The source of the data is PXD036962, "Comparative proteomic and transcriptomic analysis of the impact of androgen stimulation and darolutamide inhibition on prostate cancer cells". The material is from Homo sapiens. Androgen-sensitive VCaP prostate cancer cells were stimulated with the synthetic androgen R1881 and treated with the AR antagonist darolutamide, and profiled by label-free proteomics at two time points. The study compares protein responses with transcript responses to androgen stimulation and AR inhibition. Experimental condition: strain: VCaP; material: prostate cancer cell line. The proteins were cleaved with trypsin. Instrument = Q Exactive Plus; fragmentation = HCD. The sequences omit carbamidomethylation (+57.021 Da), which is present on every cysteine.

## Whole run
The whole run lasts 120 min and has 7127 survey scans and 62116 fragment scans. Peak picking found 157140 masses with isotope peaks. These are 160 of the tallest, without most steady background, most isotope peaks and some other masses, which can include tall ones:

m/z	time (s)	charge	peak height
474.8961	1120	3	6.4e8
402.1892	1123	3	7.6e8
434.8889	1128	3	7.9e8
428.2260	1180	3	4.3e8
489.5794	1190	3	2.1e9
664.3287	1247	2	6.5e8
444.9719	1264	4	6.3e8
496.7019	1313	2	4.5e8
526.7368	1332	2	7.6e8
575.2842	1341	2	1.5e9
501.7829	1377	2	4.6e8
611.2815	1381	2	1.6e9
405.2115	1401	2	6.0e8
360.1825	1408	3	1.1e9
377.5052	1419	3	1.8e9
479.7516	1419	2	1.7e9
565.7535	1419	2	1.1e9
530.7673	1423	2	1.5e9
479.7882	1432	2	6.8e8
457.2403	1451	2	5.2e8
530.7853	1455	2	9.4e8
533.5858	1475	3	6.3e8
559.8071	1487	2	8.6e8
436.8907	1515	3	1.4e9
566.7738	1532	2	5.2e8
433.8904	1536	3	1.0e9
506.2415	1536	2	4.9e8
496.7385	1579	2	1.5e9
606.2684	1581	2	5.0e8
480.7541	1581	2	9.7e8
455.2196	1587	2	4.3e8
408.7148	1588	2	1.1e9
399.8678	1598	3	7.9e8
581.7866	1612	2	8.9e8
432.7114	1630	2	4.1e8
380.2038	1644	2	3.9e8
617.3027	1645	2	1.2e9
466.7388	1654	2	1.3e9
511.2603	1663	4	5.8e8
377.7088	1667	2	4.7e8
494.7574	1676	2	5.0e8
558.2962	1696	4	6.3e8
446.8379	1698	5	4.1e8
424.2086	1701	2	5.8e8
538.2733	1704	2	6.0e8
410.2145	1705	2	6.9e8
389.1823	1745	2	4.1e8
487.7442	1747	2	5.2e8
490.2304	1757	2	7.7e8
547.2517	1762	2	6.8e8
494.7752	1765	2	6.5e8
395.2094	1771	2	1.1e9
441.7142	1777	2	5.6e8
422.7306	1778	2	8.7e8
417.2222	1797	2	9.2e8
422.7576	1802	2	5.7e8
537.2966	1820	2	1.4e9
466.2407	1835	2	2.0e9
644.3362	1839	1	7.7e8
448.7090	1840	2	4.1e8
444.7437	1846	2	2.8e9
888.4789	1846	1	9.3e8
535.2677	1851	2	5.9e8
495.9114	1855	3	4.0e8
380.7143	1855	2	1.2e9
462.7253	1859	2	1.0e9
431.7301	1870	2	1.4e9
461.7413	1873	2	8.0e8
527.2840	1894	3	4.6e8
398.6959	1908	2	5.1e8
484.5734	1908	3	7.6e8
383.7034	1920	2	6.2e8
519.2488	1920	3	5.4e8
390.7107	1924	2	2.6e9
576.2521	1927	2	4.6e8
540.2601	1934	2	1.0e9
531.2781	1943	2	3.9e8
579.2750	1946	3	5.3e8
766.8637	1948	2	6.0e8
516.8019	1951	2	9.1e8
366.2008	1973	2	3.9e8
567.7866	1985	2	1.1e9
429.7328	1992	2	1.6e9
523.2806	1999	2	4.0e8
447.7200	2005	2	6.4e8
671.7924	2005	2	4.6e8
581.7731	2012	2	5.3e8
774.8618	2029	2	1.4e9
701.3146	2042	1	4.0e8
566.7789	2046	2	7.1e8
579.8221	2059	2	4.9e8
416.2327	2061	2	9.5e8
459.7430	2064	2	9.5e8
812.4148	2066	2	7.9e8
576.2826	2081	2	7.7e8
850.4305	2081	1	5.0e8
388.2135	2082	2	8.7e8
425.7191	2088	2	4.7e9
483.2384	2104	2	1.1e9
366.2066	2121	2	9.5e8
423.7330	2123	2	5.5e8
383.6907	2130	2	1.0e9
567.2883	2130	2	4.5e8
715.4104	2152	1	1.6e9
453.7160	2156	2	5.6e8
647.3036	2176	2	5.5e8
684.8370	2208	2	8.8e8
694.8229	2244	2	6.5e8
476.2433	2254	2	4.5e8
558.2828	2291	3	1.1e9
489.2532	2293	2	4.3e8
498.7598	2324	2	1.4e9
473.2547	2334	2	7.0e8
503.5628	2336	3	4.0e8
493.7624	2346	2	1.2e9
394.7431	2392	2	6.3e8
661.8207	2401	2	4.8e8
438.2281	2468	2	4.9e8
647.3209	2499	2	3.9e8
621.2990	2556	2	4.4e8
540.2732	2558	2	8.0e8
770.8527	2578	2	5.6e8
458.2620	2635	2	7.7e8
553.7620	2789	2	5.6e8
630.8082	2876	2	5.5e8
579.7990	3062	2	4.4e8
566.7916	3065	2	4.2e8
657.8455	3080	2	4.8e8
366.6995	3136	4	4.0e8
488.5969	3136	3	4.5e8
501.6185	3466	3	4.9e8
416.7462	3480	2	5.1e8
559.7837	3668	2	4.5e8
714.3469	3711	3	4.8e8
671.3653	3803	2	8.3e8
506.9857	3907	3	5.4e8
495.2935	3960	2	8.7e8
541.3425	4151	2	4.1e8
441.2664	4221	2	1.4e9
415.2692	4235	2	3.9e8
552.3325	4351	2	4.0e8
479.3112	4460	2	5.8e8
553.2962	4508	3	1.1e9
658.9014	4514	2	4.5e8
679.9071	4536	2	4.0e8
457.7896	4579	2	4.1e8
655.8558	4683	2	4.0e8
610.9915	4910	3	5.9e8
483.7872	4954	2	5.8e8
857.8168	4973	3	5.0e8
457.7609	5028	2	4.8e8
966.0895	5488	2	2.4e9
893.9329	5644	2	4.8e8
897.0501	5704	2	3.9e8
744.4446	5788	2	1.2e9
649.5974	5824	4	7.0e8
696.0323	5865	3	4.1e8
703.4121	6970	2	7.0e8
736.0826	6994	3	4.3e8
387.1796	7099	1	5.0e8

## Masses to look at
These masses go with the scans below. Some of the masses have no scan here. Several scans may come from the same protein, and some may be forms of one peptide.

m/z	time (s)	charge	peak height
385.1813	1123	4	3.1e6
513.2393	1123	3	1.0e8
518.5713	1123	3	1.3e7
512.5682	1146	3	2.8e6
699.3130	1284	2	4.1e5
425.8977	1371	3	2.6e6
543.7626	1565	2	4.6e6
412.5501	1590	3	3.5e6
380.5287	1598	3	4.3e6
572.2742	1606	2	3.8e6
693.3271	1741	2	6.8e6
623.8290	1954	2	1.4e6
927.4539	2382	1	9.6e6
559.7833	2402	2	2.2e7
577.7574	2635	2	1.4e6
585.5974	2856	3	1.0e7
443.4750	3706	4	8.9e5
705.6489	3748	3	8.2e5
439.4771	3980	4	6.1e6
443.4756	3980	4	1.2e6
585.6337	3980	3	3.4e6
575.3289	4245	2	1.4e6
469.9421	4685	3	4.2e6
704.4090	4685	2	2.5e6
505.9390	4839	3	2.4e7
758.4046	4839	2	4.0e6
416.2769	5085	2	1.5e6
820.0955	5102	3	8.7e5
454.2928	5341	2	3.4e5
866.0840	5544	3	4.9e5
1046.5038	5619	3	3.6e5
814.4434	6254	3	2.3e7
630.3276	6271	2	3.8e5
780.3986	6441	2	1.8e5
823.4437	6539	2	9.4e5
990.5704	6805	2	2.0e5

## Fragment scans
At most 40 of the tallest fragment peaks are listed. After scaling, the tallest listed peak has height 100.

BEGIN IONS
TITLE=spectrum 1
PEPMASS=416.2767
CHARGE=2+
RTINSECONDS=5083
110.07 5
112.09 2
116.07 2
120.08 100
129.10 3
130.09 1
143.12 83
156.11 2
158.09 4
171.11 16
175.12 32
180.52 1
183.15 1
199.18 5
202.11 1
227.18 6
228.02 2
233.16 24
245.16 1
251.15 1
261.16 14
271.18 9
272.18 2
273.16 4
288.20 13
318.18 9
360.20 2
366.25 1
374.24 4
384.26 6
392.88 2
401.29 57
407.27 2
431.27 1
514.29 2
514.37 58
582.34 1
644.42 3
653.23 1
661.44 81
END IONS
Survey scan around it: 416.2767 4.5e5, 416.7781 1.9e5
Candidate peptides:
1. GIFLLIR: moderate
2. GLFLLLR: very low
Mass alone cannot separate the I and L versions.
From: NADH-ubiquinone oxidoreductase chain 5 (MT-ND5, P03915) (or a close relative)
Identified fragments, taking the likeliest candidate: y1+ at 175.12, y2+ at 288.20, y3+ at 401.29, y4+ at 514.37, y5+ at 661.44, b2+ at 171.11, b3+ at 318.18, b4+ at 431.27, y1-NH3+ at 158.09, y2-NH3+ at 271.18, y3-NH3+ at 384.26, y5-NH3+ at 644.42, a2+ at 143.12, precursor-H2O++ at 407.27, internal LL-CO at 199.18, internal LL at 227.18, internal IF-CO at 233.16, internal IF at 261.16, internal IFL at 374.24, imm. R-NH3 at 112.09, imm. F at 120.08

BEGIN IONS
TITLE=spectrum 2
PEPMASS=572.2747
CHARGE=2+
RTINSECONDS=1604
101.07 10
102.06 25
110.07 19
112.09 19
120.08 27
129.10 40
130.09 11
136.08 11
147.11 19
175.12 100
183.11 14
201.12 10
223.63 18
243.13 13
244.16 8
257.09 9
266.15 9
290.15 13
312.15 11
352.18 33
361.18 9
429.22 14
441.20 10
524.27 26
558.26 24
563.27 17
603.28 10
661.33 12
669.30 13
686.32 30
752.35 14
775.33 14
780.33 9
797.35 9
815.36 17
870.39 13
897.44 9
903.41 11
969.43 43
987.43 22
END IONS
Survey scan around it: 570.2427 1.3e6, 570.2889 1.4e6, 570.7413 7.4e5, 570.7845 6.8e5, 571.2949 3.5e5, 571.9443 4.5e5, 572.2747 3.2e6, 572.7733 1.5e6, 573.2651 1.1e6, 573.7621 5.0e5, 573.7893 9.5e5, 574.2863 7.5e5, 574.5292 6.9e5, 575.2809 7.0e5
Candidate peptides:
1. [Gln->pyro-Glu]-QSLEQERDR: very high
From: MYND-type zinc finger-containing chromatin reader ZMYND8 (ZMYND8, Q9ULU4)
Identified fragments: y1+ at 175.12, y2+ at 290.15, y5++ at 352.18, b3+ at 312.15, b4+ at 441.20, b8+ at 969.43, y3-NH3+ at 429.22, y4-NH3+ at 558.26, y5-NH3+ at 686.32, y6-NH3+ at 815.36, precursor-H2O++ at 563.27, internal SL-H2O at 183.11, internal SL at 201.12, internal LE at 243.13, imm. Q at 101.07, imm. E at 102.06, imm. R-NH3 at 112.09

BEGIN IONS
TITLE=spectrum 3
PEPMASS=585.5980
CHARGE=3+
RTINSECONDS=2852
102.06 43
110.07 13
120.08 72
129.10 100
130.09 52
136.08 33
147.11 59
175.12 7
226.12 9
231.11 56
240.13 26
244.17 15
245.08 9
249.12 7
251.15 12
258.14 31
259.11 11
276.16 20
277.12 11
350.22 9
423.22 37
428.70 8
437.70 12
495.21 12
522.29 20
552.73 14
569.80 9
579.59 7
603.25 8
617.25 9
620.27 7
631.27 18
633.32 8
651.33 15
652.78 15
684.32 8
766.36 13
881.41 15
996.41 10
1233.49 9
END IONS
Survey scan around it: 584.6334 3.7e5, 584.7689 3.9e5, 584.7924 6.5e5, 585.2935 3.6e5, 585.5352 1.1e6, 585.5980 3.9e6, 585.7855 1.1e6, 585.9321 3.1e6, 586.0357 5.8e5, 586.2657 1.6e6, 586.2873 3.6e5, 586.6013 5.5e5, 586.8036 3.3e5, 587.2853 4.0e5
Candidate peptides:
1. EFE[Dehydrated]KDKDDDEVFEK: moderate
2. E[Dehydrated]FEKDKDDDEVFEK: very low
The site of the modification is ambiguous.
From: Eukaryotic translation initiation factor 4 gamma 1 (EIF4G1, Q04637)
Identified fragments, taking the likeliest candidate: y1+ at 147.11, y2+ at 276.16, y3+ at 423.22, y4+ at 522.29, y5+ at 651.33, y6+ at 766.36, y8+ at 996.41, y10++ at 620.27, y11++ at 684.32, b2+ at 277.12, b5+ at 631.27, b7++ at 437.70, b8++ at 495.21, b9++ at 552.73, b10+ at 1233.49, b10++ at 617.25, y1-H2O+ at 129.10, y1-NH3+ at 130.09, y2-H2O+ at 258.14, y5-H2O+ at 633.32, b2-H2O+ at 259.11, b7-H2O++ at 428.70, a1+ at 102.06, a2+ at 249.12, precursor-H2O+++ at 579.59, internal E[Dehydrated]K at 240.13, internal DE at 245.08, imm. F at 120.08

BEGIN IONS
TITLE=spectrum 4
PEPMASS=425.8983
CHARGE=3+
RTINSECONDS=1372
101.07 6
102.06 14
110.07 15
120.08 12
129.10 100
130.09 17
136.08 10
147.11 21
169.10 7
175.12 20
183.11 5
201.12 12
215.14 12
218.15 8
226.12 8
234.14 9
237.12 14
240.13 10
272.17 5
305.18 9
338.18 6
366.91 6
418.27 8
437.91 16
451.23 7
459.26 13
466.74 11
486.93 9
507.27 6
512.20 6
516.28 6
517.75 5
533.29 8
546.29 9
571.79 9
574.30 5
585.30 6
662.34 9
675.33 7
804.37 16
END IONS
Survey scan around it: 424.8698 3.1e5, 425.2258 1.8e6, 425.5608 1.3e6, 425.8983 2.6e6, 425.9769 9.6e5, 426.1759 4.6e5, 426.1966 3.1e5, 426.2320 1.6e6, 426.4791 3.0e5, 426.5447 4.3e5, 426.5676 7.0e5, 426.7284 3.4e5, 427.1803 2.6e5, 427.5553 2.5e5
Candidate peptides:
1. KLDEKEN[Deamidated]LSAK: very high
From: SUMO-activating enzyme subunit 2 (UBA2, Q9UBT2)
Identified fragments: y1+ at 147.11, y2+ at 218.15, y3+ at 305.18, y4+ at 418.27, y5+ at 533.29, y6+ at 662.34, y9++ at 517.75, y10++ at 574.30, y1-H2O+ at 129.10, y1-NH3+ at 130.09, y2-NH3+ at 201.12, y8-H2O++ at 451.23, imm. E at 102.06

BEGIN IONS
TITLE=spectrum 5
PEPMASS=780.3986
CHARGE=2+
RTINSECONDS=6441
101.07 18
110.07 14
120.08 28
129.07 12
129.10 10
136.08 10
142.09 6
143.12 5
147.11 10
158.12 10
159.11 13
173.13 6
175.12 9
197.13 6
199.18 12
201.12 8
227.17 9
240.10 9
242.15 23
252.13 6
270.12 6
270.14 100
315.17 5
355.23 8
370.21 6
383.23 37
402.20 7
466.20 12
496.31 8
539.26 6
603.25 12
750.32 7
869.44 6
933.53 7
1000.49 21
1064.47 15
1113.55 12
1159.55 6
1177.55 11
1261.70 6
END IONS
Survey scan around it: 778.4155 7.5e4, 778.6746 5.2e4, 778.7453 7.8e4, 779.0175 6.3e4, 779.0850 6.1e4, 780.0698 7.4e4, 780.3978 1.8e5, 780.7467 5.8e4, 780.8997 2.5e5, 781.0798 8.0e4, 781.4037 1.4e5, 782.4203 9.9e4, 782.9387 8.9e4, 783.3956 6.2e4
Candidate peptides:
1. [Formyl]-LQLLSNLFHGM[Oxidation]DK: high
From: Eukaryotic translation initiation factor 3 subunit M (EIF3M, Q7L2H7)
Identified fragments: y1+ at 147.11, y4+ at 466.20, y5+ at 603.25, y6+ at 750.32, y9+ at 1064.47, y10+ at 1177.55, b1+ at 142.09, b2+ at 270.14, b3+ at 383.23, b4+ at 496.31, y1-H2O+ at 129.10, y4-CH4SO+ at 402.20, y5-CH4SO+ at 539.26, y9-CH4SO+ at 1000.49, y10-H2O+ at 1159.55, b2-H2O+ at 252.13, a2+ at 242.15, a3+ at 355.23, internal LS-CO at 173.13, internal LL-CO at 199.18, internal LS at 201.12, internal LL at 227.17, internal LSN at 315.17, imm. Q at 101.07, imm. H at 110.07, imm. F at 120.08

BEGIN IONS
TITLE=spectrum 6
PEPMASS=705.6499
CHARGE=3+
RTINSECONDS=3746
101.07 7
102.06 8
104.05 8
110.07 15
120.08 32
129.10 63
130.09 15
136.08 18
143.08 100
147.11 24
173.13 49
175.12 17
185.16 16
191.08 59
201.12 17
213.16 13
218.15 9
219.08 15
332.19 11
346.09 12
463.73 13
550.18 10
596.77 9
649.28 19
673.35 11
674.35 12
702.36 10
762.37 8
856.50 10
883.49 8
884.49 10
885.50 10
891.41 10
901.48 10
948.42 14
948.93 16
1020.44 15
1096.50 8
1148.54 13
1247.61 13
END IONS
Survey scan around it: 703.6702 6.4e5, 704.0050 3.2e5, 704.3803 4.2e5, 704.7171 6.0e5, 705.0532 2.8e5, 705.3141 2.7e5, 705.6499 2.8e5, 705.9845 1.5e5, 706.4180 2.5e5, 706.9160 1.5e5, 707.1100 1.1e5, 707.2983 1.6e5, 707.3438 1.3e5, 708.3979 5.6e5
Candidate peptides: unidentified

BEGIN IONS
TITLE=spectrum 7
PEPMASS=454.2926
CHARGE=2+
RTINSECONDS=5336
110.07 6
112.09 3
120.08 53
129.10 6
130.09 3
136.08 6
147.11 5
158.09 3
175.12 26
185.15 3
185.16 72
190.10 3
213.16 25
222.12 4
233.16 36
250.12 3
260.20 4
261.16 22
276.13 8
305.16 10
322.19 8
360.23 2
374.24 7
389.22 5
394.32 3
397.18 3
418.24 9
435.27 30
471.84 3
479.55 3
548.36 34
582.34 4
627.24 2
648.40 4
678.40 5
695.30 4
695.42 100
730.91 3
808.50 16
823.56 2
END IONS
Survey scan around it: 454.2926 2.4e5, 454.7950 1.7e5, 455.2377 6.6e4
Candidate peptides:
1. VLFILFR: very high
From: WD repeat-containing protein 81 (WDR81, Q562E7)
Identified fragments: y1+ at 175.12, y2+ at 322.19, y3+ at 435.27, y4+ at 548.36, y5+ at 695.42, y6+ at 808.50, b2+ at 213.16, b3+ at 360.23, y1-NH3+ at 158.09, y2-NH3+ at 305.16, y3-NH3+ at 418.24, y5-NH3+ at 678.40, a2+ at 185.16, internal LF-CO at 233.16, internal LF at 261.16, internal LFI at 374.24, imm. R-NH3 at 112.09, imm. F at 120.08

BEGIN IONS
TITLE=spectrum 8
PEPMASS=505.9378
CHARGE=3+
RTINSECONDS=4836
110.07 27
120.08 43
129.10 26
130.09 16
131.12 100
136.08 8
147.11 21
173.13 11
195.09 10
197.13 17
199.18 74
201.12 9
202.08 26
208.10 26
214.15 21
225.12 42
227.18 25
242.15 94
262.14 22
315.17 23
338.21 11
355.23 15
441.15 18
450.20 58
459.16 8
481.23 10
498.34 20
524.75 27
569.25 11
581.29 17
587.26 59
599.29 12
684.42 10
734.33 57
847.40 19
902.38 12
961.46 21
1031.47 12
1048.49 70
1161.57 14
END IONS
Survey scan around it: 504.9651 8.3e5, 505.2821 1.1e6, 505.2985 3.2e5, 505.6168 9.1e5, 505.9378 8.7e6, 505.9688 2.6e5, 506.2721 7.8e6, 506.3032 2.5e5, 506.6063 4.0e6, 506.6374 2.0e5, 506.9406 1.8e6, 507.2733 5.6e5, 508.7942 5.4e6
Candidate peptides:
1. LQLLSNLFHGMDK: very high
From: Eukaryotic translation initiation factor 3 subunit M (EIF3M, Q7L2H7)
Identified fragments: y1+ at 147.11, y2+ at 262.14, y4+ at 450.20, y5+ at 587.26, y6+ at 734.33, y8+ at 961.46, y8++ at 481.23, y9+ at 1048.49, y9++ at 524.75, y10+ at 1161.57, y10++ at 581.29, b2+ at 242.15, b3+ at 355.23, y1-H2O+ at 129.10, y1-NH3+ at 130.09, y5-H2O+ at 569.25, b2-NH3+ at 225.12, b3-NH3+ at 338.21, a2+ at 214.15, internal LS-CO at 173.13, internal HG at 195.09, internal LL-CO at 199.18, internal LS at 201.12, internal SN at 202.08, internal LL at 227.18, internal LSN at 315.17, internal HGMD at 441.15, imm. H at 110.07, imm. F at 120.08

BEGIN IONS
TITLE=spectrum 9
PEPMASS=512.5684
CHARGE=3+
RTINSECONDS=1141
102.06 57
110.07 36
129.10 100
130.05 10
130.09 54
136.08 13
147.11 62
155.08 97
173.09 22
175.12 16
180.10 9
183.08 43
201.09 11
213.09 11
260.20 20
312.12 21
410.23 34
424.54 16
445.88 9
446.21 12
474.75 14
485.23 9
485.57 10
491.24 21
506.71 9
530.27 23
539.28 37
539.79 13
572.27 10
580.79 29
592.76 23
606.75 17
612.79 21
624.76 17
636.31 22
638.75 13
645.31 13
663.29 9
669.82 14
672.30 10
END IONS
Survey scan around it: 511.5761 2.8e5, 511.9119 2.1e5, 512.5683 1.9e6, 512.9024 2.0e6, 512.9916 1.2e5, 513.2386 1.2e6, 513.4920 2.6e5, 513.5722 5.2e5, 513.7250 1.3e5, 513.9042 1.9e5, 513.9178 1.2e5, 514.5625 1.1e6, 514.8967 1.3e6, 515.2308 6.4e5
Candidate peptides:
1. EAE[Dehydrated]M[Oxidation]EEHREHIK: moderate
2. E[Dehydrated]AEM[Oxidation]EEHREHIK: very low
The site of the modification is ambiguous.
From: Eukaryotic translation initiation factor 4 gamma 1 (EIF4G1, Q04637)
Identified fragments, taking the likeliest candidate: y1+ at 147.11, y2+ at 260.20, y6++ at 410.23, y7++ at 474.75, y8++ at 539.28, y9++ at 612.79, y10+++ at 445.88, b2+ at 201.09, b3+ at 312.12, b10++ at 638.75, y1-H2O+ at 129.10, y1-NH3+ at 130.09, y8-H2O++ at 530.27, y9-CH4SO++ at 580.79, b2-H2O+ at 183.08, a1+ at 102.06, a2+ at 173.09, precursor-CH4SO+++ at 491.24, imm. H at 110.07, y10+++ 13C at 446.21

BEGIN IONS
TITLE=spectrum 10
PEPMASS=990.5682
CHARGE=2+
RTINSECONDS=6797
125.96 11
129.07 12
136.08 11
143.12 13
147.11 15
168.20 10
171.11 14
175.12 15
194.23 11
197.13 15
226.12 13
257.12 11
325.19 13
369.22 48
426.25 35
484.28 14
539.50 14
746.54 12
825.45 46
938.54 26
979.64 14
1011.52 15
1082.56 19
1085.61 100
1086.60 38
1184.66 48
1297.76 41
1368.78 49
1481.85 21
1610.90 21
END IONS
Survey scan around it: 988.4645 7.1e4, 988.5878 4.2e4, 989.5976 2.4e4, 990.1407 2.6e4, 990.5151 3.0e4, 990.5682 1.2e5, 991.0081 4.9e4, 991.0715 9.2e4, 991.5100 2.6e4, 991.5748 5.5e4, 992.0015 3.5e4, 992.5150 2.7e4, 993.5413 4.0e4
Candidate peptides:
1. AQGLELALVFLGQTLGPPR: very high
From: Integrator complex assembly factor BRAT1 (BRAT1, Q6PJG6)
Identified fragments: y1+ at 175.12, y3+ at 369.22, y4+ at 426.25, y8+ at 825.45, y9+ at 938.54, y10+ at 1085.61, y11+ at 1184.66, y12+ at 1297.76, y13+ at 1368.78, y15+ at 1610.90, b3+ at 257.12, internal GL-CO at 143.12, internal GL at 171.11

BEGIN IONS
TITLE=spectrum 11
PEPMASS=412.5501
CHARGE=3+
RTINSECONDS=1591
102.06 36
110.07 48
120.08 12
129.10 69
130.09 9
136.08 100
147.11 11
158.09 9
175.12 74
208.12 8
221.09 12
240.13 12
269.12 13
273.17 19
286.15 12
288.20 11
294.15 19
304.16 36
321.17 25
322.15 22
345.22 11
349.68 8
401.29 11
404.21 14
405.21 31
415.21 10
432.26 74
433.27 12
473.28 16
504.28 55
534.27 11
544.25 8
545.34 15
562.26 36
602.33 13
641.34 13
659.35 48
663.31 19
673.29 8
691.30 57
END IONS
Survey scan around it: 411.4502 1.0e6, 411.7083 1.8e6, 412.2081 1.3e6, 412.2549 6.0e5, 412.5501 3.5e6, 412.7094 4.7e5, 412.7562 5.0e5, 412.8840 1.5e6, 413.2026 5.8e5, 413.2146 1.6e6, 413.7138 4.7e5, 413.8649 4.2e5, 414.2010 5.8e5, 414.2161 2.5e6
Candidate peptides:
1. ERFEEIKER: very high
From: Calcium-dependent secretion activator 1 (CADPS, Q9ULU8) (or a close relative)
Identified fragments: y1+ at 175.12, y2+ at 304.16, y3+ at 432.26, y4+ at 545.34, y4++ at 273.17, b2+ at 286.15, b4+ at 562.26, b5+ at 691.30, y1-NH3+ at 158.09, y3-NH3++ at 208.12, b2-NH3+ at 269.12, b3-H2O+ at 415.21, b4-H2O+ at 544.25, b5-H2O+ at 673.29, a1+ at 102.06, a4+ at 534.27, a5+ at 663.31, imm. F at 120.08

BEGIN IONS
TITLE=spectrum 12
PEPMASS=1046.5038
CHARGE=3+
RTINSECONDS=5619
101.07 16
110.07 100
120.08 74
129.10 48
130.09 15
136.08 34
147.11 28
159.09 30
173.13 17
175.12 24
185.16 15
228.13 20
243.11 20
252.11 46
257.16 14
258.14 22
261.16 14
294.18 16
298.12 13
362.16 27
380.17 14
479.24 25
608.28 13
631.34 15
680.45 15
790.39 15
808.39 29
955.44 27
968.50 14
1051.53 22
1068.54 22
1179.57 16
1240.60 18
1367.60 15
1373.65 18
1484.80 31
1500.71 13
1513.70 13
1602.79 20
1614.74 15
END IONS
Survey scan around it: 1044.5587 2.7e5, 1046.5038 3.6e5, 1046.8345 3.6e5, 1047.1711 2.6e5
Candidate peptides:
1. HNQVESIFLSAIDM[Oxidation]YGHQFCIENLQK: very high
From: Acetyl-CoA carboxylase 1 (ACACA, Q13085)
Identified fragments: y1+ at 147.11, y5+ at 631.34, y8+ at 1051.53, y9+ at 1179.57, y11+ at 1373.65, y25++ at 1500.71, b2+ at 252.11, b3+ at 380.17, b4+ at 479.24, b5+ at 608.28, b7+ at 808.39, b9+ at 1068.54, y1-H2O+ at 129.10, y1-NH3+ at 130.09, y2-H2O+ at 257.16, y2-NH3+ at 258.14, b3-H2O+ at 362.16, b7-H2O+ at 790.39, internal QV at 228.13, internal NQ at 243.11, internal IF at 261.16, imm. Q at 101.07, imm. H at 110.07, imm. F at 120.08, imm. Y at 136.08

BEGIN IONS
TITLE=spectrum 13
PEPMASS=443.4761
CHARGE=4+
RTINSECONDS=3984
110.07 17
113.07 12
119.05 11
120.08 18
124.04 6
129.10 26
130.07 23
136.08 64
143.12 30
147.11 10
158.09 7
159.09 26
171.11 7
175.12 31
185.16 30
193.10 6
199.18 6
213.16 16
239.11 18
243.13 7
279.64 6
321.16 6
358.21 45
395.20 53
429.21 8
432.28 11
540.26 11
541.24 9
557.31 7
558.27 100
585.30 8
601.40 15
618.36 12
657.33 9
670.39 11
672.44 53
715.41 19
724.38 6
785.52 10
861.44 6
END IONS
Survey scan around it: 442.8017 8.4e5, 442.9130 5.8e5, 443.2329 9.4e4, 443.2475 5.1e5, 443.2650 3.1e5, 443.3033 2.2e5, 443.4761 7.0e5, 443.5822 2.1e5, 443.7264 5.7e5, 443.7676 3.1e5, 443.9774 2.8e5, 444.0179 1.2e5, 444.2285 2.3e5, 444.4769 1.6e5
Candidate peptides:
1. VGM[Oxidation]EINHLHALFMSR: high
From: SEC23-interacting protein (SEC23IP, Q9Y6Y8)
Identified fragments: y1+ at 175.12, y4+ at 540.26, y6+ at 724.38, y7+ at 861.44, y1-NH3+ at 158.09, a2+ at 129.10, imm. H at 110.07, imm. F at 120.08

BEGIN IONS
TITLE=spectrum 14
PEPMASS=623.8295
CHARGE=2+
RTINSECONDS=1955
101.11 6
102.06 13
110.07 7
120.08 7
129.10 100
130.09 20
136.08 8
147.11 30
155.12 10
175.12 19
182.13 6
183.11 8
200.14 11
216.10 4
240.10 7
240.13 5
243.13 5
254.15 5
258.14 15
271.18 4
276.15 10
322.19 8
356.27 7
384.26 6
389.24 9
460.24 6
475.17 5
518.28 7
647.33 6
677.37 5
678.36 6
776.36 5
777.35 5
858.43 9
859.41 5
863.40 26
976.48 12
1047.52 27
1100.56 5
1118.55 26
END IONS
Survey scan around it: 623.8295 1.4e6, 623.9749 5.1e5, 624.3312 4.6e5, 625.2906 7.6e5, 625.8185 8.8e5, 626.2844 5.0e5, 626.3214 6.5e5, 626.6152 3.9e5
Candidate peptides:
1. KAALSEEELEK: very high
From: Eukaryotic translation initiation factor 4 gamma 1 (EIF4G1, Q04637)
Identified fragments: y1+ at 147.11, y2+ at 276.15, y3+ at 389.24, y4+ at 518.28, y5+ at 647.33, y6+ at 776.36, y7+ at 863.40, y8+ at 976.48, y9+ at 1047.52, y10+ at 1118.55, b2+ at 200.14, b3+ at 271.18, b4+ at 384.26, b8+ at 858.43, b10+ at 1100.56, y1-H2O+ at 129.10, y1-NH3+ at 130.09, y2-H2O+ at 258.14, b2-H2O+ at 182.13, b2-NH3+ at 183.11, b3-NH3+ at 254.15, a1+ at 101.11, a4+ at 356.27, internal EL at 243.13, internal SEEE at 475.17, imm. E at 102.06

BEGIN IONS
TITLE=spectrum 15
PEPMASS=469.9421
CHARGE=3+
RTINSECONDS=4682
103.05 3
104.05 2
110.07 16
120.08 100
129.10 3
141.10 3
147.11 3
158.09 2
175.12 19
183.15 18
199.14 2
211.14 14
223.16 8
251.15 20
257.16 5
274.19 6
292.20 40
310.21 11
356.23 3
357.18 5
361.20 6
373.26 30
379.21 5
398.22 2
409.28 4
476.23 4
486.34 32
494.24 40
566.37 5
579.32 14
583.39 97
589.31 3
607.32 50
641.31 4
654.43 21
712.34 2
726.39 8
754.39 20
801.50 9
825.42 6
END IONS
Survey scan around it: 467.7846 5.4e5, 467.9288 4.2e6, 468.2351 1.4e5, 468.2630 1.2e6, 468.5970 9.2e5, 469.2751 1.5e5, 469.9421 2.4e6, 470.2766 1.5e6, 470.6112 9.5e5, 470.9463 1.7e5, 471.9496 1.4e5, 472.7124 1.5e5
Candidate peptides:
1. HLQDLFAPLVVR: very high
From: Calcium-dependent secretion activator 1 (CADPS, Q9ULU8)
Identified fragments: y1+ at 175.12, y2+ at 274.19, y3+ at 373.26, y4+ at 486.34, y5+ at 583.39, y5++ at 292.20, y6+ at 654.43, y7+ at 801.50, b2+ at 251.15, b3+ at 379.21, b4+ at 494.24, b5+ at 607.32, b6+ at 754.39, b7+ at 825.42, y1-NH3+ at 158.09, y2-NH3+ at 257.16, y3-NH3+ at 356.23, y5-NH3+ at 566.37, b3-H2O+ at 361.20, b4-H2O+ at 476.23, b5-H2O+ at 589.31, a2+ at 223.16, a5+ at 579.32, a6+ at 726.39, internal PL-CO at 183.15, internal VV at 199.14, internal PL at 211.14, internal PLV at 310.21, internal LQD at 357.18, internal PLVV at 409.28, imm. H at 110.07, imm. F at 120.08

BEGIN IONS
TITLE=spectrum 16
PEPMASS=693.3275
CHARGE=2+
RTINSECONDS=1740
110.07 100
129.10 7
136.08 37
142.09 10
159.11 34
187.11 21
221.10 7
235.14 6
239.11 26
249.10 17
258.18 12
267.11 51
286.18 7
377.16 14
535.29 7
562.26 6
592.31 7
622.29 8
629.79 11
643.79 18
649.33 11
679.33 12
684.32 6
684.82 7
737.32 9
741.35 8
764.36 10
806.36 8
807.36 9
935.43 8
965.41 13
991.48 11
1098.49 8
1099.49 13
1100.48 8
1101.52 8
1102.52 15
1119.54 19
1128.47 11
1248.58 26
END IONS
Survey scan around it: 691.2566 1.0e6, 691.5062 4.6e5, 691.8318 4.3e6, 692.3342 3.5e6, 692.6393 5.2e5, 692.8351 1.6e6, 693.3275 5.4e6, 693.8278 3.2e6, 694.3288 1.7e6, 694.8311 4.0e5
Candidate peptides:
1. HMIMHSGNPAYK: moderate
2. HEATREAWEEK: very low
More than one sequence is compatible with the scan.
From: Zinc finger protein 669 (ZNF669, Q96BR6), if the peptide is right
Identified fragments, taking the likeliest candidate: y5+ at 592.31, y6+ at 649.33, y11+ at 1248.58, b6+ at 737.32, y1-H2O+ at 129.10, precursor-H2O++ at 684.32, precursor-NH3++ at 684.82, imm. H at 110.07, imm. Y at 136.08

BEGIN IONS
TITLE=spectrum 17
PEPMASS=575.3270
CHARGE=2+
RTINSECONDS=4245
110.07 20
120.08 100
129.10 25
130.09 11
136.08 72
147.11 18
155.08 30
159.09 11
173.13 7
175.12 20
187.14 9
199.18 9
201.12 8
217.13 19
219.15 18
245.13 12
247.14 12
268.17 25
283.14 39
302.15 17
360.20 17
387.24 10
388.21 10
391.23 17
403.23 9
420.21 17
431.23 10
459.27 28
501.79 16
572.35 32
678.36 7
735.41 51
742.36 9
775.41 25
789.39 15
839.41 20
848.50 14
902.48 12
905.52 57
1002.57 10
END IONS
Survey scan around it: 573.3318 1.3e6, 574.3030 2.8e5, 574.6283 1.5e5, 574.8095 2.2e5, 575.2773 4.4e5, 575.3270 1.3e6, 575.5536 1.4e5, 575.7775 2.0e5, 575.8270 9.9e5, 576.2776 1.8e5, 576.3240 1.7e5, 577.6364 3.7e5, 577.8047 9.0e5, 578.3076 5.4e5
Candidate peptides:
1. FPGLYIVGQR: very high
From: Phospholipid-transporting ATPase IC (ATP8B1, O43520)
Identified fragments: y1+ at 175.12, y3+ at 360.20, y4+ at 459.27, y5+ at 572.35, y6+ at 735.41, y7+ at 848.50, y8+ at 905.52, y9+ at 1002.57, y9++ at 501.79, b2+ at 245.13, b3+ at 302.15, a2+ at 217.13, internal PG at 155.08, internal PGL at 268.17, internal PGLY at 431.23, imm. F at 120.08, imm. Y at 136.08

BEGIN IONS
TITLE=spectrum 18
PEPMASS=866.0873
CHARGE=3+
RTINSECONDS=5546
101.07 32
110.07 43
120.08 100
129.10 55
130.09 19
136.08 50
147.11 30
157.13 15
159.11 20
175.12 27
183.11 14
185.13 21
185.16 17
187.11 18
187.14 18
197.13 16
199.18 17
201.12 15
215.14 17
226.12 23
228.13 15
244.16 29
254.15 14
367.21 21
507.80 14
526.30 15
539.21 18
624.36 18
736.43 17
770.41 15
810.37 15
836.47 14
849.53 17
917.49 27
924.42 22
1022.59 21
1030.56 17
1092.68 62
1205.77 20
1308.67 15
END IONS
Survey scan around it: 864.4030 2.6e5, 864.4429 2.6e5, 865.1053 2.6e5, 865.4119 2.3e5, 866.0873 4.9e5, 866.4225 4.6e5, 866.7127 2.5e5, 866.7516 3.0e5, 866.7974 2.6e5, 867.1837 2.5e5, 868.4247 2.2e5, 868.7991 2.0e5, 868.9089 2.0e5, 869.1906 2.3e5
Candidate peptides: none found

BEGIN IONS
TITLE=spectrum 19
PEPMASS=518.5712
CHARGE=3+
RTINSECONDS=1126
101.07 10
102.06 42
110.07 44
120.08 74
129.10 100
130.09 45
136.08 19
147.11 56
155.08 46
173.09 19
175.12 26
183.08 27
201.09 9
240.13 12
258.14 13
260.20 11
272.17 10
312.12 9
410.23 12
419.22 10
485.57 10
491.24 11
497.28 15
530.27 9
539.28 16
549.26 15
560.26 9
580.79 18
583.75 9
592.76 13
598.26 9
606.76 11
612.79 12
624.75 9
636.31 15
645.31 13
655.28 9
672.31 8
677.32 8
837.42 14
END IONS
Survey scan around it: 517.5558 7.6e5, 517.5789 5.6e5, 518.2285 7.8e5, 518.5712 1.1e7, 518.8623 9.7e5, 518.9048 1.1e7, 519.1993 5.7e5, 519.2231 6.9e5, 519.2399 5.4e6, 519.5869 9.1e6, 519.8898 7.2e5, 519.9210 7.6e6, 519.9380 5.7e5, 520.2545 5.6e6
Candidate peptides:
1. EAEM[Oxidation]EEHREHIK: very high
From: Eukaryotic translation initiation factor 4 gamma 1 (EIF4G1, Q04637)
Identified fragments: y1+ at 147.11, y2+ at 260.20, y6++ at 410.23, y8++ at 539.28, y9++ at 612.79, y10++ at 677.32, b2+ at 201.09, y1-H2O+ at 129.10, y1-NH3+ at 130.09, y8-H2O++ at 530.27, y9-CH4SO++ at 580.79, y10-CH4SO++ at 645.31, b2-H2O+ at 183.08, b3-H2O+ at 312.12, a1+ at 102.06, a2+ at 173.09, imm. H at 110.07

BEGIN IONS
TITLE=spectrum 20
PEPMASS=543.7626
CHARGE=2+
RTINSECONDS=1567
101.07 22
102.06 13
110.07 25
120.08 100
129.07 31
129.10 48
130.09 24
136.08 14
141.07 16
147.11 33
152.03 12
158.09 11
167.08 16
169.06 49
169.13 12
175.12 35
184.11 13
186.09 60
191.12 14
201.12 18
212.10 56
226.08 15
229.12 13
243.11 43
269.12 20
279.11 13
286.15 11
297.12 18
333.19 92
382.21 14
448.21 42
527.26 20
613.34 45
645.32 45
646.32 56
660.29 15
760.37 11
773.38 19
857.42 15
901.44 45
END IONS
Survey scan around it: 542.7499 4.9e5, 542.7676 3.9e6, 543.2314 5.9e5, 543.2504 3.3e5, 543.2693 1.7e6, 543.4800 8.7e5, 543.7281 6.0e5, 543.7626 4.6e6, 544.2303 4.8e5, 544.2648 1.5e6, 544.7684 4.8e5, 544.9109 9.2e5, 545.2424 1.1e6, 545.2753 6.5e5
Candidate peptides:
1. GQGALDPN[Deamidated]GTR: very high
From: Chromobox protein homolog 8 (CBX8, Q9HC52)
Identified fragments: y1+ at 175.12, y3+ at 333.19, y4+ at 448.21, y6+ at 660.29, y7+ at 773.38, y9+ at 901.44, b2+ at 186.09, b3+ at 243.11, y5-H2O+ at 527.26, b2-NH3+ at 169.06, b3-NH3+ at 226.08, b4-NH3+ at 297.12, a2+ at 158.09, imm. Q at 101.07

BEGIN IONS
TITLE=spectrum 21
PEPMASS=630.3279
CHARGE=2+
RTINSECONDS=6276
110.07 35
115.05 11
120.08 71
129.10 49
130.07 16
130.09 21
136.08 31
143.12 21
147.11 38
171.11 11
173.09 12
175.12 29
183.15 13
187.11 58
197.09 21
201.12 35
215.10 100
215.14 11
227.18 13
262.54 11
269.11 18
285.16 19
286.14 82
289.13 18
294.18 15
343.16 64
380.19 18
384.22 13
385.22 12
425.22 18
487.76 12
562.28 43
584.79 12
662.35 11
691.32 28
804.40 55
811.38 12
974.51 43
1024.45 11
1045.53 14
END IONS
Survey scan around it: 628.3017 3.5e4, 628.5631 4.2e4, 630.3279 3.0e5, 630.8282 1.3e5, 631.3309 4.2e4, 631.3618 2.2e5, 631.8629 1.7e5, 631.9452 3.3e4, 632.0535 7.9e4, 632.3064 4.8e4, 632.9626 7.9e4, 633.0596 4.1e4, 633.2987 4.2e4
Candidate peptides:
1. [Formyl]-SVAGILEHMFK: high
From: NAD(+) hydrolase SARM1 (SARM1, Q6SZW1)
Identified fragments: y1+ at 147.11, y2+ at 294.18, y3+ at 425.22, y4+ at 562.28, y5+ at 691.32, y6+ at 804.40, y8+ at 974.51, y8++ at 487.76, y9+ at 1045.53, b2+ at 215.10, b3+ at 286.14, b4+ at 343.16, y1-H2O+ at 129.10, y1-NH3+ at 130.09, b2-H2O+ at 197.09, a2+ at 187.11, internal VA-CO at 143.12, internal VA at 171.11, internal IL at 227.18, internal HM at 269.11, internal LEH at 380.19, imm. H at 110.07, imm. F at 120.08

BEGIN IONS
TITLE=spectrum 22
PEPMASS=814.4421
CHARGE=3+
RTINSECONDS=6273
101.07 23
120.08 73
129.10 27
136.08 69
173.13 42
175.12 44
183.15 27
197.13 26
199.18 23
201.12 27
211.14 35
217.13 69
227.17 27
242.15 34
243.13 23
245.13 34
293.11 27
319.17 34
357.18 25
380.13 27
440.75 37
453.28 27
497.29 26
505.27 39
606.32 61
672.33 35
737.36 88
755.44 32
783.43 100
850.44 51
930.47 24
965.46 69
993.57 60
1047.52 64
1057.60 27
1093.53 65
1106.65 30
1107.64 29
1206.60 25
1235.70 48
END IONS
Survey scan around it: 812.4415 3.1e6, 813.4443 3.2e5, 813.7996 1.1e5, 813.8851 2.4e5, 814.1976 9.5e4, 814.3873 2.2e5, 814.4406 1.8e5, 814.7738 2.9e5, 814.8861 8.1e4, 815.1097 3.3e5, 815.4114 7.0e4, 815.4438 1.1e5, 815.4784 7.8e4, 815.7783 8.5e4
Candidate peptides:
1. TLRDPSLPLLELQDIMTSVSGR: very high
From: Acetyl-CoA carboxylase 1 (ACACA, Q13085)
Identified fragments: y1+ at 175.12, y3+ at 319.17, y5+ at 505.27, y6+ at 606.32, y7+ at 737.36, y8+ at 850.44, y9+ at 965.46, y10+ at 1093.53, y11+ at 1206.60, b7+ at 783.43, b8++ at 440.75, b9+ at 993.57, b9++ at 497.29, b10+ at 1106.65, b11+ at 1235.70, b2-H2O+ at 197.13, a7+ at 755.44, internal SL-CO at 173.13, internal LP-CO at 183.15, internal LL-CO at 199.18, internal SL at 201.12, internal LP at 211.14, internal LL at 227.17, internal LQ at 242.15, internal LE at 243.13, internal IM at 245.13, internal LQD at 357.18, imm. Q at 101.07

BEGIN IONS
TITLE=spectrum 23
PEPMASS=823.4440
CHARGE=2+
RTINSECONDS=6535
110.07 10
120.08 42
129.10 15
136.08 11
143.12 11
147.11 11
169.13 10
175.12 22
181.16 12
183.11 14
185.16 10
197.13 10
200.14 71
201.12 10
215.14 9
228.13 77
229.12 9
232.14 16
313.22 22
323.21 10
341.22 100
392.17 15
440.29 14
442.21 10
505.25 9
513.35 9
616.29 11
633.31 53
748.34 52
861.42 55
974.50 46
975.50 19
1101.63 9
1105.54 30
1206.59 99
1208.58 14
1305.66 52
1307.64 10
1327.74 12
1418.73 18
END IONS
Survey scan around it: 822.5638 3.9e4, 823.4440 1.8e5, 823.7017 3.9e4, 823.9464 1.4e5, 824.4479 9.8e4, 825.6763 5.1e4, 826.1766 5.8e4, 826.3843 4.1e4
Candidate peptides:
1. NLLVTMLIDQLCGR: very high
From: Acetyl-CoA carboxylase 1 (ACACA, Q13085)
Identified fragments: y1+ at 175.12, y2+ at 232.14, y3+ at 392.17, y4+ at 505.25, y5+ at 633.31, y6+ at 748.34, y7+ at 861.42, y8+ at 974.50, y9+ at 1105.54, y10+ at 1206.59, y11+ at 1305.66, b2+ at 228.13, b3+ at 341.22, b4+ at 440.29, y5-NH3+ at 616.29, b3-H2O+ at 323.21, a2+ at 200.14, a3+ at 313.22, internal VT-H2O at 183.11, internal VT at 201.12, internal ID at 229.12

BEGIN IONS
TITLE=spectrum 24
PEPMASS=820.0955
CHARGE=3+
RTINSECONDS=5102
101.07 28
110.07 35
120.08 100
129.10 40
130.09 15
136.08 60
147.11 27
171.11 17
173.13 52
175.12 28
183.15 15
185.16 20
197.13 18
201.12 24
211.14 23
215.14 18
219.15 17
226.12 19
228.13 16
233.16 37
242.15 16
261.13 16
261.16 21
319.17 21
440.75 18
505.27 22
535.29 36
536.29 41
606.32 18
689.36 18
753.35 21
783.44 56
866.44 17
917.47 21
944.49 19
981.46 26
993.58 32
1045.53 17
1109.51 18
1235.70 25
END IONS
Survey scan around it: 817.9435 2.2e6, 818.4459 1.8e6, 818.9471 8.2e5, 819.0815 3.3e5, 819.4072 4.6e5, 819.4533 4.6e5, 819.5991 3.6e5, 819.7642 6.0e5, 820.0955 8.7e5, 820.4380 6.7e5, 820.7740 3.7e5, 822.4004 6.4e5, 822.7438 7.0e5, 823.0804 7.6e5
Candidate peptides:
1. TLRDPSLPLLELQDIM[Oxidation]TSVSGR via the M+1 peak: very low
2. TLRDPSLPLLELQ[Deamidated]DIM[Oxidation]TSVSGR: very low
From: Acetyl-CoA carboxylase 1 (ACACA, Q13085), if the peptide is right
Identified fragments, taking the likeliest candidate: y1+ at 175.12, y3+ at 319.17, y5+ at 505.27, y6+ at 606.32, y7+ at 753.35, y8+ at 866.44, y9+ at 981.46, y10+ at 1109.51, b2+ at 215.14, b7+ at 783.44, b8++ at 440.75, b9+ at 993.58, b11+ at 1235.70, y7-CH4SO+ at 689.36, y9-CH4SO+ at 917.47, y10-CH4SO+ at 1045.53, b2-H2O+ at 197.13, imm. Q at 101.07

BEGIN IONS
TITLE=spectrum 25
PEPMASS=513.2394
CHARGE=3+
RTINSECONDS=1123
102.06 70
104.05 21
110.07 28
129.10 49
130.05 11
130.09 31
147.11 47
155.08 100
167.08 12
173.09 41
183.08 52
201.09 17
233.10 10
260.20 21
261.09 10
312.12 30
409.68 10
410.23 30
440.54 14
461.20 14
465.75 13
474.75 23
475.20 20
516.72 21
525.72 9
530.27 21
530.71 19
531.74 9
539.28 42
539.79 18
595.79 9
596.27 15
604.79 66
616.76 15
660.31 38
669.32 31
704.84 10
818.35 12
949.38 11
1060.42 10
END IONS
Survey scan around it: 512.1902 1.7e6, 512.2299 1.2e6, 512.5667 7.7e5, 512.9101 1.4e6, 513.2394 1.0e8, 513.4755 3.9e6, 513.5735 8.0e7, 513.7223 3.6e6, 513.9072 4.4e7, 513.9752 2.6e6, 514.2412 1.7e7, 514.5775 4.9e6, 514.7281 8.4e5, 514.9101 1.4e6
Against scan 19, this peptide measures about 16.00 Da lighter. Shared peaks include that scan's b2+, y1+, y2+, y6++ and y8++. Moved by the same mass, divided by the ion's charge: that scan's y9++ to 604.79, y10++ to 669.32.
Candidate peptides:
1. EAEMEEHREHIK: very high
From: Eukaryotic translation initiation factor 4 gamma 1 (EIF4G1, Q04637)
Identified fragments: y1+ at 147.11, y2+ at 260.20, y6++ at 410.23, y7++ at 474.75, y8++ at 539.28, y9++ at 604.79, y10++ at 669.32, y11++ at 704.84, b2+ at 201.09, y1-H2O+ at 129.10, y1-NH3+ at 130.09, y7-H2O++ at 465.75, y8-H2O++ at 530.27, y9-H2O++ at 595.79, y10-H2O++ at 660.31, b2-H2O+ at 183.08, b3-H2O+ at 312.12, a1+ at 102.06, a2+ at 173.09, internal EM-CO at 233.10, internal EM at 261.09, imm. M at 104.05, imm. H at 110.07

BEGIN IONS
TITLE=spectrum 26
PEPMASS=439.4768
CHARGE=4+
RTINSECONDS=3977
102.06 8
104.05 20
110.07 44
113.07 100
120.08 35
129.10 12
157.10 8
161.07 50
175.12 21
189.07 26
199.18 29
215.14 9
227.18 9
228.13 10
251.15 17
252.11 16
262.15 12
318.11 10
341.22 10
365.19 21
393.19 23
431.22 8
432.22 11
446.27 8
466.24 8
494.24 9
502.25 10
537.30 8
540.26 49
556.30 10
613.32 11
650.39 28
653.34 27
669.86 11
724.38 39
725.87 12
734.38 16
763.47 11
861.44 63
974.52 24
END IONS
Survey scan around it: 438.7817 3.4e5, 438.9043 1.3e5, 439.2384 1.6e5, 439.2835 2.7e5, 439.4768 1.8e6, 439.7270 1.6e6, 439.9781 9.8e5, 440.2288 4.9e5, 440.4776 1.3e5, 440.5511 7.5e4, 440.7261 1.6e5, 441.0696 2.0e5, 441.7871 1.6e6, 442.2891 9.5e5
Relative to scan 13, this peptide measures about 16.00 Da lighter. Shared peaks include that scan's y1+, y4+, y6+ and y7+.
Candidate peptides:
1. VGMEINHLHALFMSR: very high
From: SEC23-interacting protein (SEC23IP, Q9Y6Y8)
Identified fragments: y1+ at 175.12, y2+ at 262.15, y3+ at 393.19, y4+ at 540.26, y5+ at 653.34, y6+ at 724.38, y7+ at 861.44, y7++ at 431.22, y8+ at 974.52, y9++ at 556.30, y10++ at 613.32, y11++ at 669.86, y12++ at 734.38, b2+ at 157.10, y12-NH3++ at 725.87, a2+ at 129.10, internal GM-CO at 161.07, internal GM at 189.07, internal IN at 228.13, internal HL at 251.15, internal NH at 252.11, internal GME at 318.11, internal INH at 365.19, internal EINH at 494.24, internal NHLH at 502.25, imm. E at 102.06, imm. M at 104.05, imm. H at 110.07, imm. F at 120.08

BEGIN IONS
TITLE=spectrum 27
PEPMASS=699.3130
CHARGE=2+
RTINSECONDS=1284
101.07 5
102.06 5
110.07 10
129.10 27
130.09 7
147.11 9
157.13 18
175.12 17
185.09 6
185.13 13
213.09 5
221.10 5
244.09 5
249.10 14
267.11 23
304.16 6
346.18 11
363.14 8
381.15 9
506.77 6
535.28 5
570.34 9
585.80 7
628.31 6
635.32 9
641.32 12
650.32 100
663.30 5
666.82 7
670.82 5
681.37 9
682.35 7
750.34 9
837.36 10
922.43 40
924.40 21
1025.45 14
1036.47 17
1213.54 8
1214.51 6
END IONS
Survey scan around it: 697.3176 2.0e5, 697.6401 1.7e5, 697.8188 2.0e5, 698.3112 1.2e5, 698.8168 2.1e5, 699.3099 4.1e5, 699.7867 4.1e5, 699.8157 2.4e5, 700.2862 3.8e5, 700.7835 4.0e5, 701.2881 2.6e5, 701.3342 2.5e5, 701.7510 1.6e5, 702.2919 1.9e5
Candidate peptides:
1. KDETSSSSEANSR: high
From: Histone-lysine N-methyltransferase EZH2 (EZH2, Q15910)
Identified fragments: y1+ at 175.12, y6+ at 663.30, y7+ at 750.34, y8+ at 837.36, y9+ at 924.40, y10+ at 1025.45, imm. E at 102.06

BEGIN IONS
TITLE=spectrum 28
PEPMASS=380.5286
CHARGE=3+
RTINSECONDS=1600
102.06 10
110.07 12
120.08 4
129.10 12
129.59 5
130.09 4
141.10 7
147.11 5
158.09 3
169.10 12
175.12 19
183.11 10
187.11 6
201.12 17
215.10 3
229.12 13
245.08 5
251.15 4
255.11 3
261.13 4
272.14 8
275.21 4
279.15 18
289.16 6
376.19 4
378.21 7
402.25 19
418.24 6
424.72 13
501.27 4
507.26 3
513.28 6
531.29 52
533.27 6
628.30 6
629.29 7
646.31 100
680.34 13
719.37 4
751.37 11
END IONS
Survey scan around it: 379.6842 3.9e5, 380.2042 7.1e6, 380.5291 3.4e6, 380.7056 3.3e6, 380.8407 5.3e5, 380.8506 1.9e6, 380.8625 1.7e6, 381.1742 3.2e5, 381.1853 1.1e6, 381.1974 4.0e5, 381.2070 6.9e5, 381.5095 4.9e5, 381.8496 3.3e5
Candidate peptides:
1. [Formyl]-LHVENEDKK: high
From: Coatomer subunit delta (ARCN1, P48444)
Identified fragments: y1+ at 147.11, y2+ at 275.21, b2+ at 279.15, b3+ at 378.21, b4+ at 507.26, y1-H2O+ at 129.10, y1-NH3+ at 130.09, y2-NH3++ at 129.59, y3-NH3++ at 187.11, y4-H2O+ at 501.27, b2-H2O+ at 261.13, a2+ at 251.15, imm. E at 102.06, imm. H at 110.07

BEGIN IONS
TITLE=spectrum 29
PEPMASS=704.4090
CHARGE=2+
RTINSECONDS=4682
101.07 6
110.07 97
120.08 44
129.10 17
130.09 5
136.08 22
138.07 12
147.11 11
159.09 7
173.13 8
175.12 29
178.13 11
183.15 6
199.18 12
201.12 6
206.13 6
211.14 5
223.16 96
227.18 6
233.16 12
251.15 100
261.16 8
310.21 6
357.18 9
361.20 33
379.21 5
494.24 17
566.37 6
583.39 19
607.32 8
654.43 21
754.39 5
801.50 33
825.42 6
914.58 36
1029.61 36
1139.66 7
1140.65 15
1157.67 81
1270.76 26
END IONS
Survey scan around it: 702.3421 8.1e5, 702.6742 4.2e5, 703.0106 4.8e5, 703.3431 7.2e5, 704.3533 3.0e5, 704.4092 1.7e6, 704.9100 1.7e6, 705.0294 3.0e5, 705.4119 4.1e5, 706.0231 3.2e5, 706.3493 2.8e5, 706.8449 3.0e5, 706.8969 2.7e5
Same neutral mass as scan 15, at another charge and at about the same time. The peaks in common include scan 15's b4+, b5+, b6+, b7+, y1+, y5+, y6+ and y7+.
Candidate peptides:
1. HLQDLFAPLVVR: very high
From: Calcium-dependent secretion activator 1 (CADPS, Q9ULU8)
Identified fragments: y1+ at 175.12, y5+ at 583.39, y6+ at 654.43, y7+ at 801.50, y8+ at 914.58, y9+ at 1029.61, y10+ at 1157.67, y11+ at 1270.76, b2+ at 251.15, b3+ at 379.21, b4+ at 494.24, b5+ at 607.32, b6+ at 754.39, b7+ at 825.42, y5-NH3+ at 566.37, y10-H2O+ at 1139.66, y10-NH3+ at 1140.65, b3-H2O+ at 361.20, a2+ at 223.16, internal PL-CO at 183.15, internal PL at 211.14, internal LF-CO at 233.16, internal LF at 261.16, internal PLV at 310.21, internal LQD at 357.18, imm. Q at 101.07, imm. H at 110.07, imm. F at 120.08

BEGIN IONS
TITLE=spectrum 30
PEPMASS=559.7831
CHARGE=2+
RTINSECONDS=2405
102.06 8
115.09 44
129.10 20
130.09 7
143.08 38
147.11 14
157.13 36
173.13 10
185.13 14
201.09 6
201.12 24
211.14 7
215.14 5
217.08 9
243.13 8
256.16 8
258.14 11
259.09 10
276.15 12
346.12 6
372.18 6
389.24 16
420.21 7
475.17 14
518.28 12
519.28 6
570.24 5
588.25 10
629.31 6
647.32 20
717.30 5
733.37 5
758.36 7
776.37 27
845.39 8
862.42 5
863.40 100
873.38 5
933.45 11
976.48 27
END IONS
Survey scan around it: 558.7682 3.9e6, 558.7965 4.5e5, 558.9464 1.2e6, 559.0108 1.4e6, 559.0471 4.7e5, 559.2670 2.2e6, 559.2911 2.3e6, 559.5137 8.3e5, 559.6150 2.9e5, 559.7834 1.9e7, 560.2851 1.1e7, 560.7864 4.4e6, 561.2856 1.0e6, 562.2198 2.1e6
Compared with scan 14, this peptide measures about 128.09 Da lighter. The peaks in common include that scan's y1+, y2+, y3+, y4+, y5+, y6+, y7+ and y8+. Shifted by that mass: scan 14's b3+ to 143.08 (b2+ here), b4+ to 256.16 (b3+ here).
Candidate peptides:
1. AALSEEELEK: very high
From: Eukaryotic translation initiation factor 4 gamma 1 (EIF4G1, Q04637)
Identified fragments: y1+ at 147.11, y2+ at 276.15, y3+ at 389.24, y4+ at 518.28, y5+ at 647.32, y6+ at 776.37, y7+ at 863.40, y8+ at 976.48, b2+ at 143.08, b3+ at 256.16, y1-H2O+ at 129.10, y1-NH3+ at 130.09, y2-H2O+ at 258.14, y5-H2O+ at 629.31, y6-H2O+ at 758.36, y7-H2O+ at 845.39, a2+ at 115.09, internal LS-CO at 173.13, internal LS at 201.12, internal EL-CO at 215.14, internal SE at 217.08, internal EL at 243.13, internal EE at 259.09, internal SEE at 346.12, internal EEL at 372.18, internal SEEE at 475.17, imm. E at 102.06
Further peaks fit a co-eluting peptide: AIAEVDVGTDK [z=2] - b2+ at 185.13, y4+ at 420.21, y5+ at 519.28, y7+ at 733.37, y9+ at 933.45

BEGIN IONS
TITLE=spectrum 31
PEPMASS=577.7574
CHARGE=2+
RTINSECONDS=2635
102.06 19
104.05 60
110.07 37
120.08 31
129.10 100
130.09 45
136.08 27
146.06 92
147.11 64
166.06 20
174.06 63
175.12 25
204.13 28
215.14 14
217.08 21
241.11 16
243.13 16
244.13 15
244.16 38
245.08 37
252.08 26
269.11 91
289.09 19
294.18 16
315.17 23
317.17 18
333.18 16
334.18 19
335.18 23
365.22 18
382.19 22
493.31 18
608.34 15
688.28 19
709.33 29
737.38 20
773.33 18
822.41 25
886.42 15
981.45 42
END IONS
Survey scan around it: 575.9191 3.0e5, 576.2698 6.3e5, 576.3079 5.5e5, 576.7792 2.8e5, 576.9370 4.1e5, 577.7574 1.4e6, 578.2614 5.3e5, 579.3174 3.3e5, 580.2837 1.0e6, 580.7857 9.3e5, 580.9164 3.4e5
Candidate peptides:
1. MHIFSM[Oxidation]NMK: low
2. MHIFSMNM[Oxidation]K: very low
The site of the modification is ambiguous.
From: SUMO-activating enzyme subunit 2 (UBA2, Q9UBT2)
Identified fragments, taking the likeliest candidate: y1+ at 147.11, y6+ at 773.33, y7+ at 886.42, b2+ at 269.11, b3+ at 382.19, y1-H2O+ at 129.10, y1-NH3+ at 130.09, y6-CH4SO+ at 709.33, y7-CH4SO+ at 822.41, a2+ at 241.11, imm. M at 104.05, imm. H at 110.07, imm. F at 120.08

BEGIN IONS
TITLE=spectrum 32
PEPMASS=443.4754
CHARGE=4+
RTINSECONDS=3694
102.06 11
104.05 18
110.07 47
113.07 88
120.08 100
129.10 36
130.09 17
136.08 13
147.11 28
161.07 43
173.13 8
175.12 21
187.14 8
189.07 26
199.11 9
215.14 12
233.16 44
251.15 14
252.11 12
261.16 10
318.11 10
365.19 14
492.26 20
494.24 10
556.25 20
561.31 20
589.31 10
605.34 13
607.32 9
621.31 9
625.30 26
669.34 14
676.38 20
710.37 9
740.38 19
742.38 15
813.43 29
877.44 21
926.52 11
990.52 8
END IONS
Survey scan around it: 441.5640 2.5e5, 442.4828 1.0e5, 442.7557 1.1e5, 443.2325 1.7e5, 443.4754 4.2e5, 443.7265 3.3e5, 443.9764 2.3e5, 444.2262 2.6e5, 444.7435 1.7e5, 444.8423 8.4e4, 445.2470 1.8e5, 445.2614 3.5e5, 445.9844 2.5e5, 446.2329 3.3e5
Relative to scan 26, the neutral mass is about 15.99 Da heavier. Shared peaks include that scan's y1+. Moved by the same mass: that scan's y4+ to 556.25, y5+ to 669.34, y6+ to 740.38, y7+ to 877.44, y8+ to 990.52.
Candidate peptides:
1. VGMEINHLHALFM[Oxidation]SR: very high
From: SEC23-interacting protein (SEC23IP, Q9Y6Y8)
Identified fragments: y1+ at 175.12, y4+ at 556.25, y5+ at 669.34, y6+ at 740.38, y7+ at 877.44, y8+ at 990.52, y10++ at 621.31, y12++ at 742.38, y4-CH4SO+ at 492.26, y5-CH4SO+ at 605.34, y6-CH4SO+ at 676.38, y7-CH4SO+ at 813.43, y8-CH4SO+ at 926.52, y12-CH4SO++ at 710.37, a2+ at 129.10, internal GME at 318.11, internal INH at 365.19, internal EINH at 494.24, imm. E at 102.06, imm. M at 104.05, imm. H at 110.07, imm. F at 120.08

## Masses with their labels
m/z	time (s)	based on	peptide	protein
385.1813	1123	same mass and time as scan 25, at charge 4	EAEMEEHREHIK	EIF4G1
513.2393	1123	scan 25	EAEMEEHREHIK	EIF4G1
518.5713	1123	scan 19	EAEM[Oxidation]EEHREHIK	EIF4G1
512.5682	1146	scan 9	EAE[Dehydrated]M[Oxidation]EEHREHIK (site uncertain)	EIF4G1
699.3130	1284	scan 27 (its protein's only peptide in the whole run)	KDETSSSSEANSR	EZH2 (rests on one peptide)
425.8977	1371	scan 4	KLDEKEN[Deamidated]LSAK	UBA2
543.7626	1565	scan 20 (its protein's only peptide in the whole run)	GQGALDPN[Deamidated]GTR	CBX8 (rests on one peptide)
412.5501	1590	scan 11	ERFEEIKER	CADPS (or a close relative)
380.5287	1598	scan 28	[Formyl]-LHVENEDKK	ARCN1
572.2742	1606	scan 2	[Gln->pyro-Glu]-QSLEQERDR	ZMYND8
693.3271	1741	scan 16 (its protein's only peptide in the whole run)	HMIMHSGNPAYK (uncertain)	ZNF669, if the peptide is right (rests on one peptide)
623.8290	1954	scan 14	KAALSEEELEK	EIF4G1
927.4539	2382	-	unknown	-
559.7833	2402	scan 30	AALSEEELEK	EIF4G1
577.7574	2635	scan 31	MHIFSM[Oxidation]NMK (site uncertain)	UBA2
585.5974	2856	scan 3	EFE[Dehydrated]KDKDDDEVFEK (site uncertain)	EIF4G1
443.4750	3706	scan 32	VGMEINHLHALFM[Oxidation]SR	SEC23IP
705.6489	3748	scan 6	unknown	-
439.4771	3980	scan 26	VGMEINHLHALFMSR	SEC23IP
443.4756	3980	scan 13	VGM[Oxidation]EINHLHALFMSR	SEC23IP
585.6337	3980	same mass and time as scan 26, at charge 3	VGMEINHLHALFMSR	SEC23IP
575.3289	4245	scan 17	FPGLYIVGQR	ATP8B1
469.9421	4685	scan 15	HLQDLFAPLVVR	CADPS
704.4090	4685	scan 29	HLQDLFAPLVVR	CADPS
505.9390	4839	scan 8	LQLLSNLFHGMDK	EIF3M
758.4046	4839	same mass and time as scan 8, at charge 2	LQLLSNLFHGMDK	EIF3M
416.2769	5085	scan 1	GIFLLIR (I or L uncertain)	MT-ND5 (or a close relative)
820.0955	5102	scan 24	TLRDPSLPLLELQDIM[Oxidation]TSVSGR via the M+1 peak (only a guess)	ACACA, if the peptide is right
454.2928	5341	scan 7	VLFILFR	WDR81
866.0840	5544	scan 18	unknown	-
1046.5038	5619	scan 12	HNQVESIFLSAIDM[Oxidation]YGHQFCIENLQK	ACACA
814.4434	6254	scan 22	TLRDPSLPLLELQDIMTSVSGR	ACACA
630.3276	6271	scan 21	[Formyl]-SVAGILEHMFK	SARM1
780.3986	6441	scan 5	[Formyl]-LQLLSNLFHGM[Oxidation]DK	EIF3M
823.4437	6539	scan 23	NLLVTMLIDQLCGR	ACACA
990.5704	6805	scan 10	AQGLELALVFLGQTLGPPR	BRAT1

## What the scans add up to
- Scans 3, 9, 14, 19, 25 and 30: 4 peptides of Eukaryotic translation initiation factor 4 gamma 1 (EIF4G1, Q04637). These scans cover residues 850-863, 1008-1019 and 1234-1244 of its 1599 residues.
- Scans 4 and 31: 2 peptides of SUMO-activating enzyme subunit 2 (UBA2, Q9UBT2). These scans cover residues 363-371 and 613-623 of its 640 residues.
- Scans 11, 15 and 29: 2 peptides of Calcium-dependent secretion activator 1 (CADPS, Q9ULU8). These scans cover residues 777-785 and 972-983 of its 1353 residues. 1 of the peptides could also come from a close relative.
- Scans 12, 22 and 23: 3 peptides of Acetyl-CoA carboxylase 1 (ACACA, Q13085). These scans cover residues 888-909, 1038-1051 and 1097-1122 of its 2346 residues. Scan 24 may belong here too.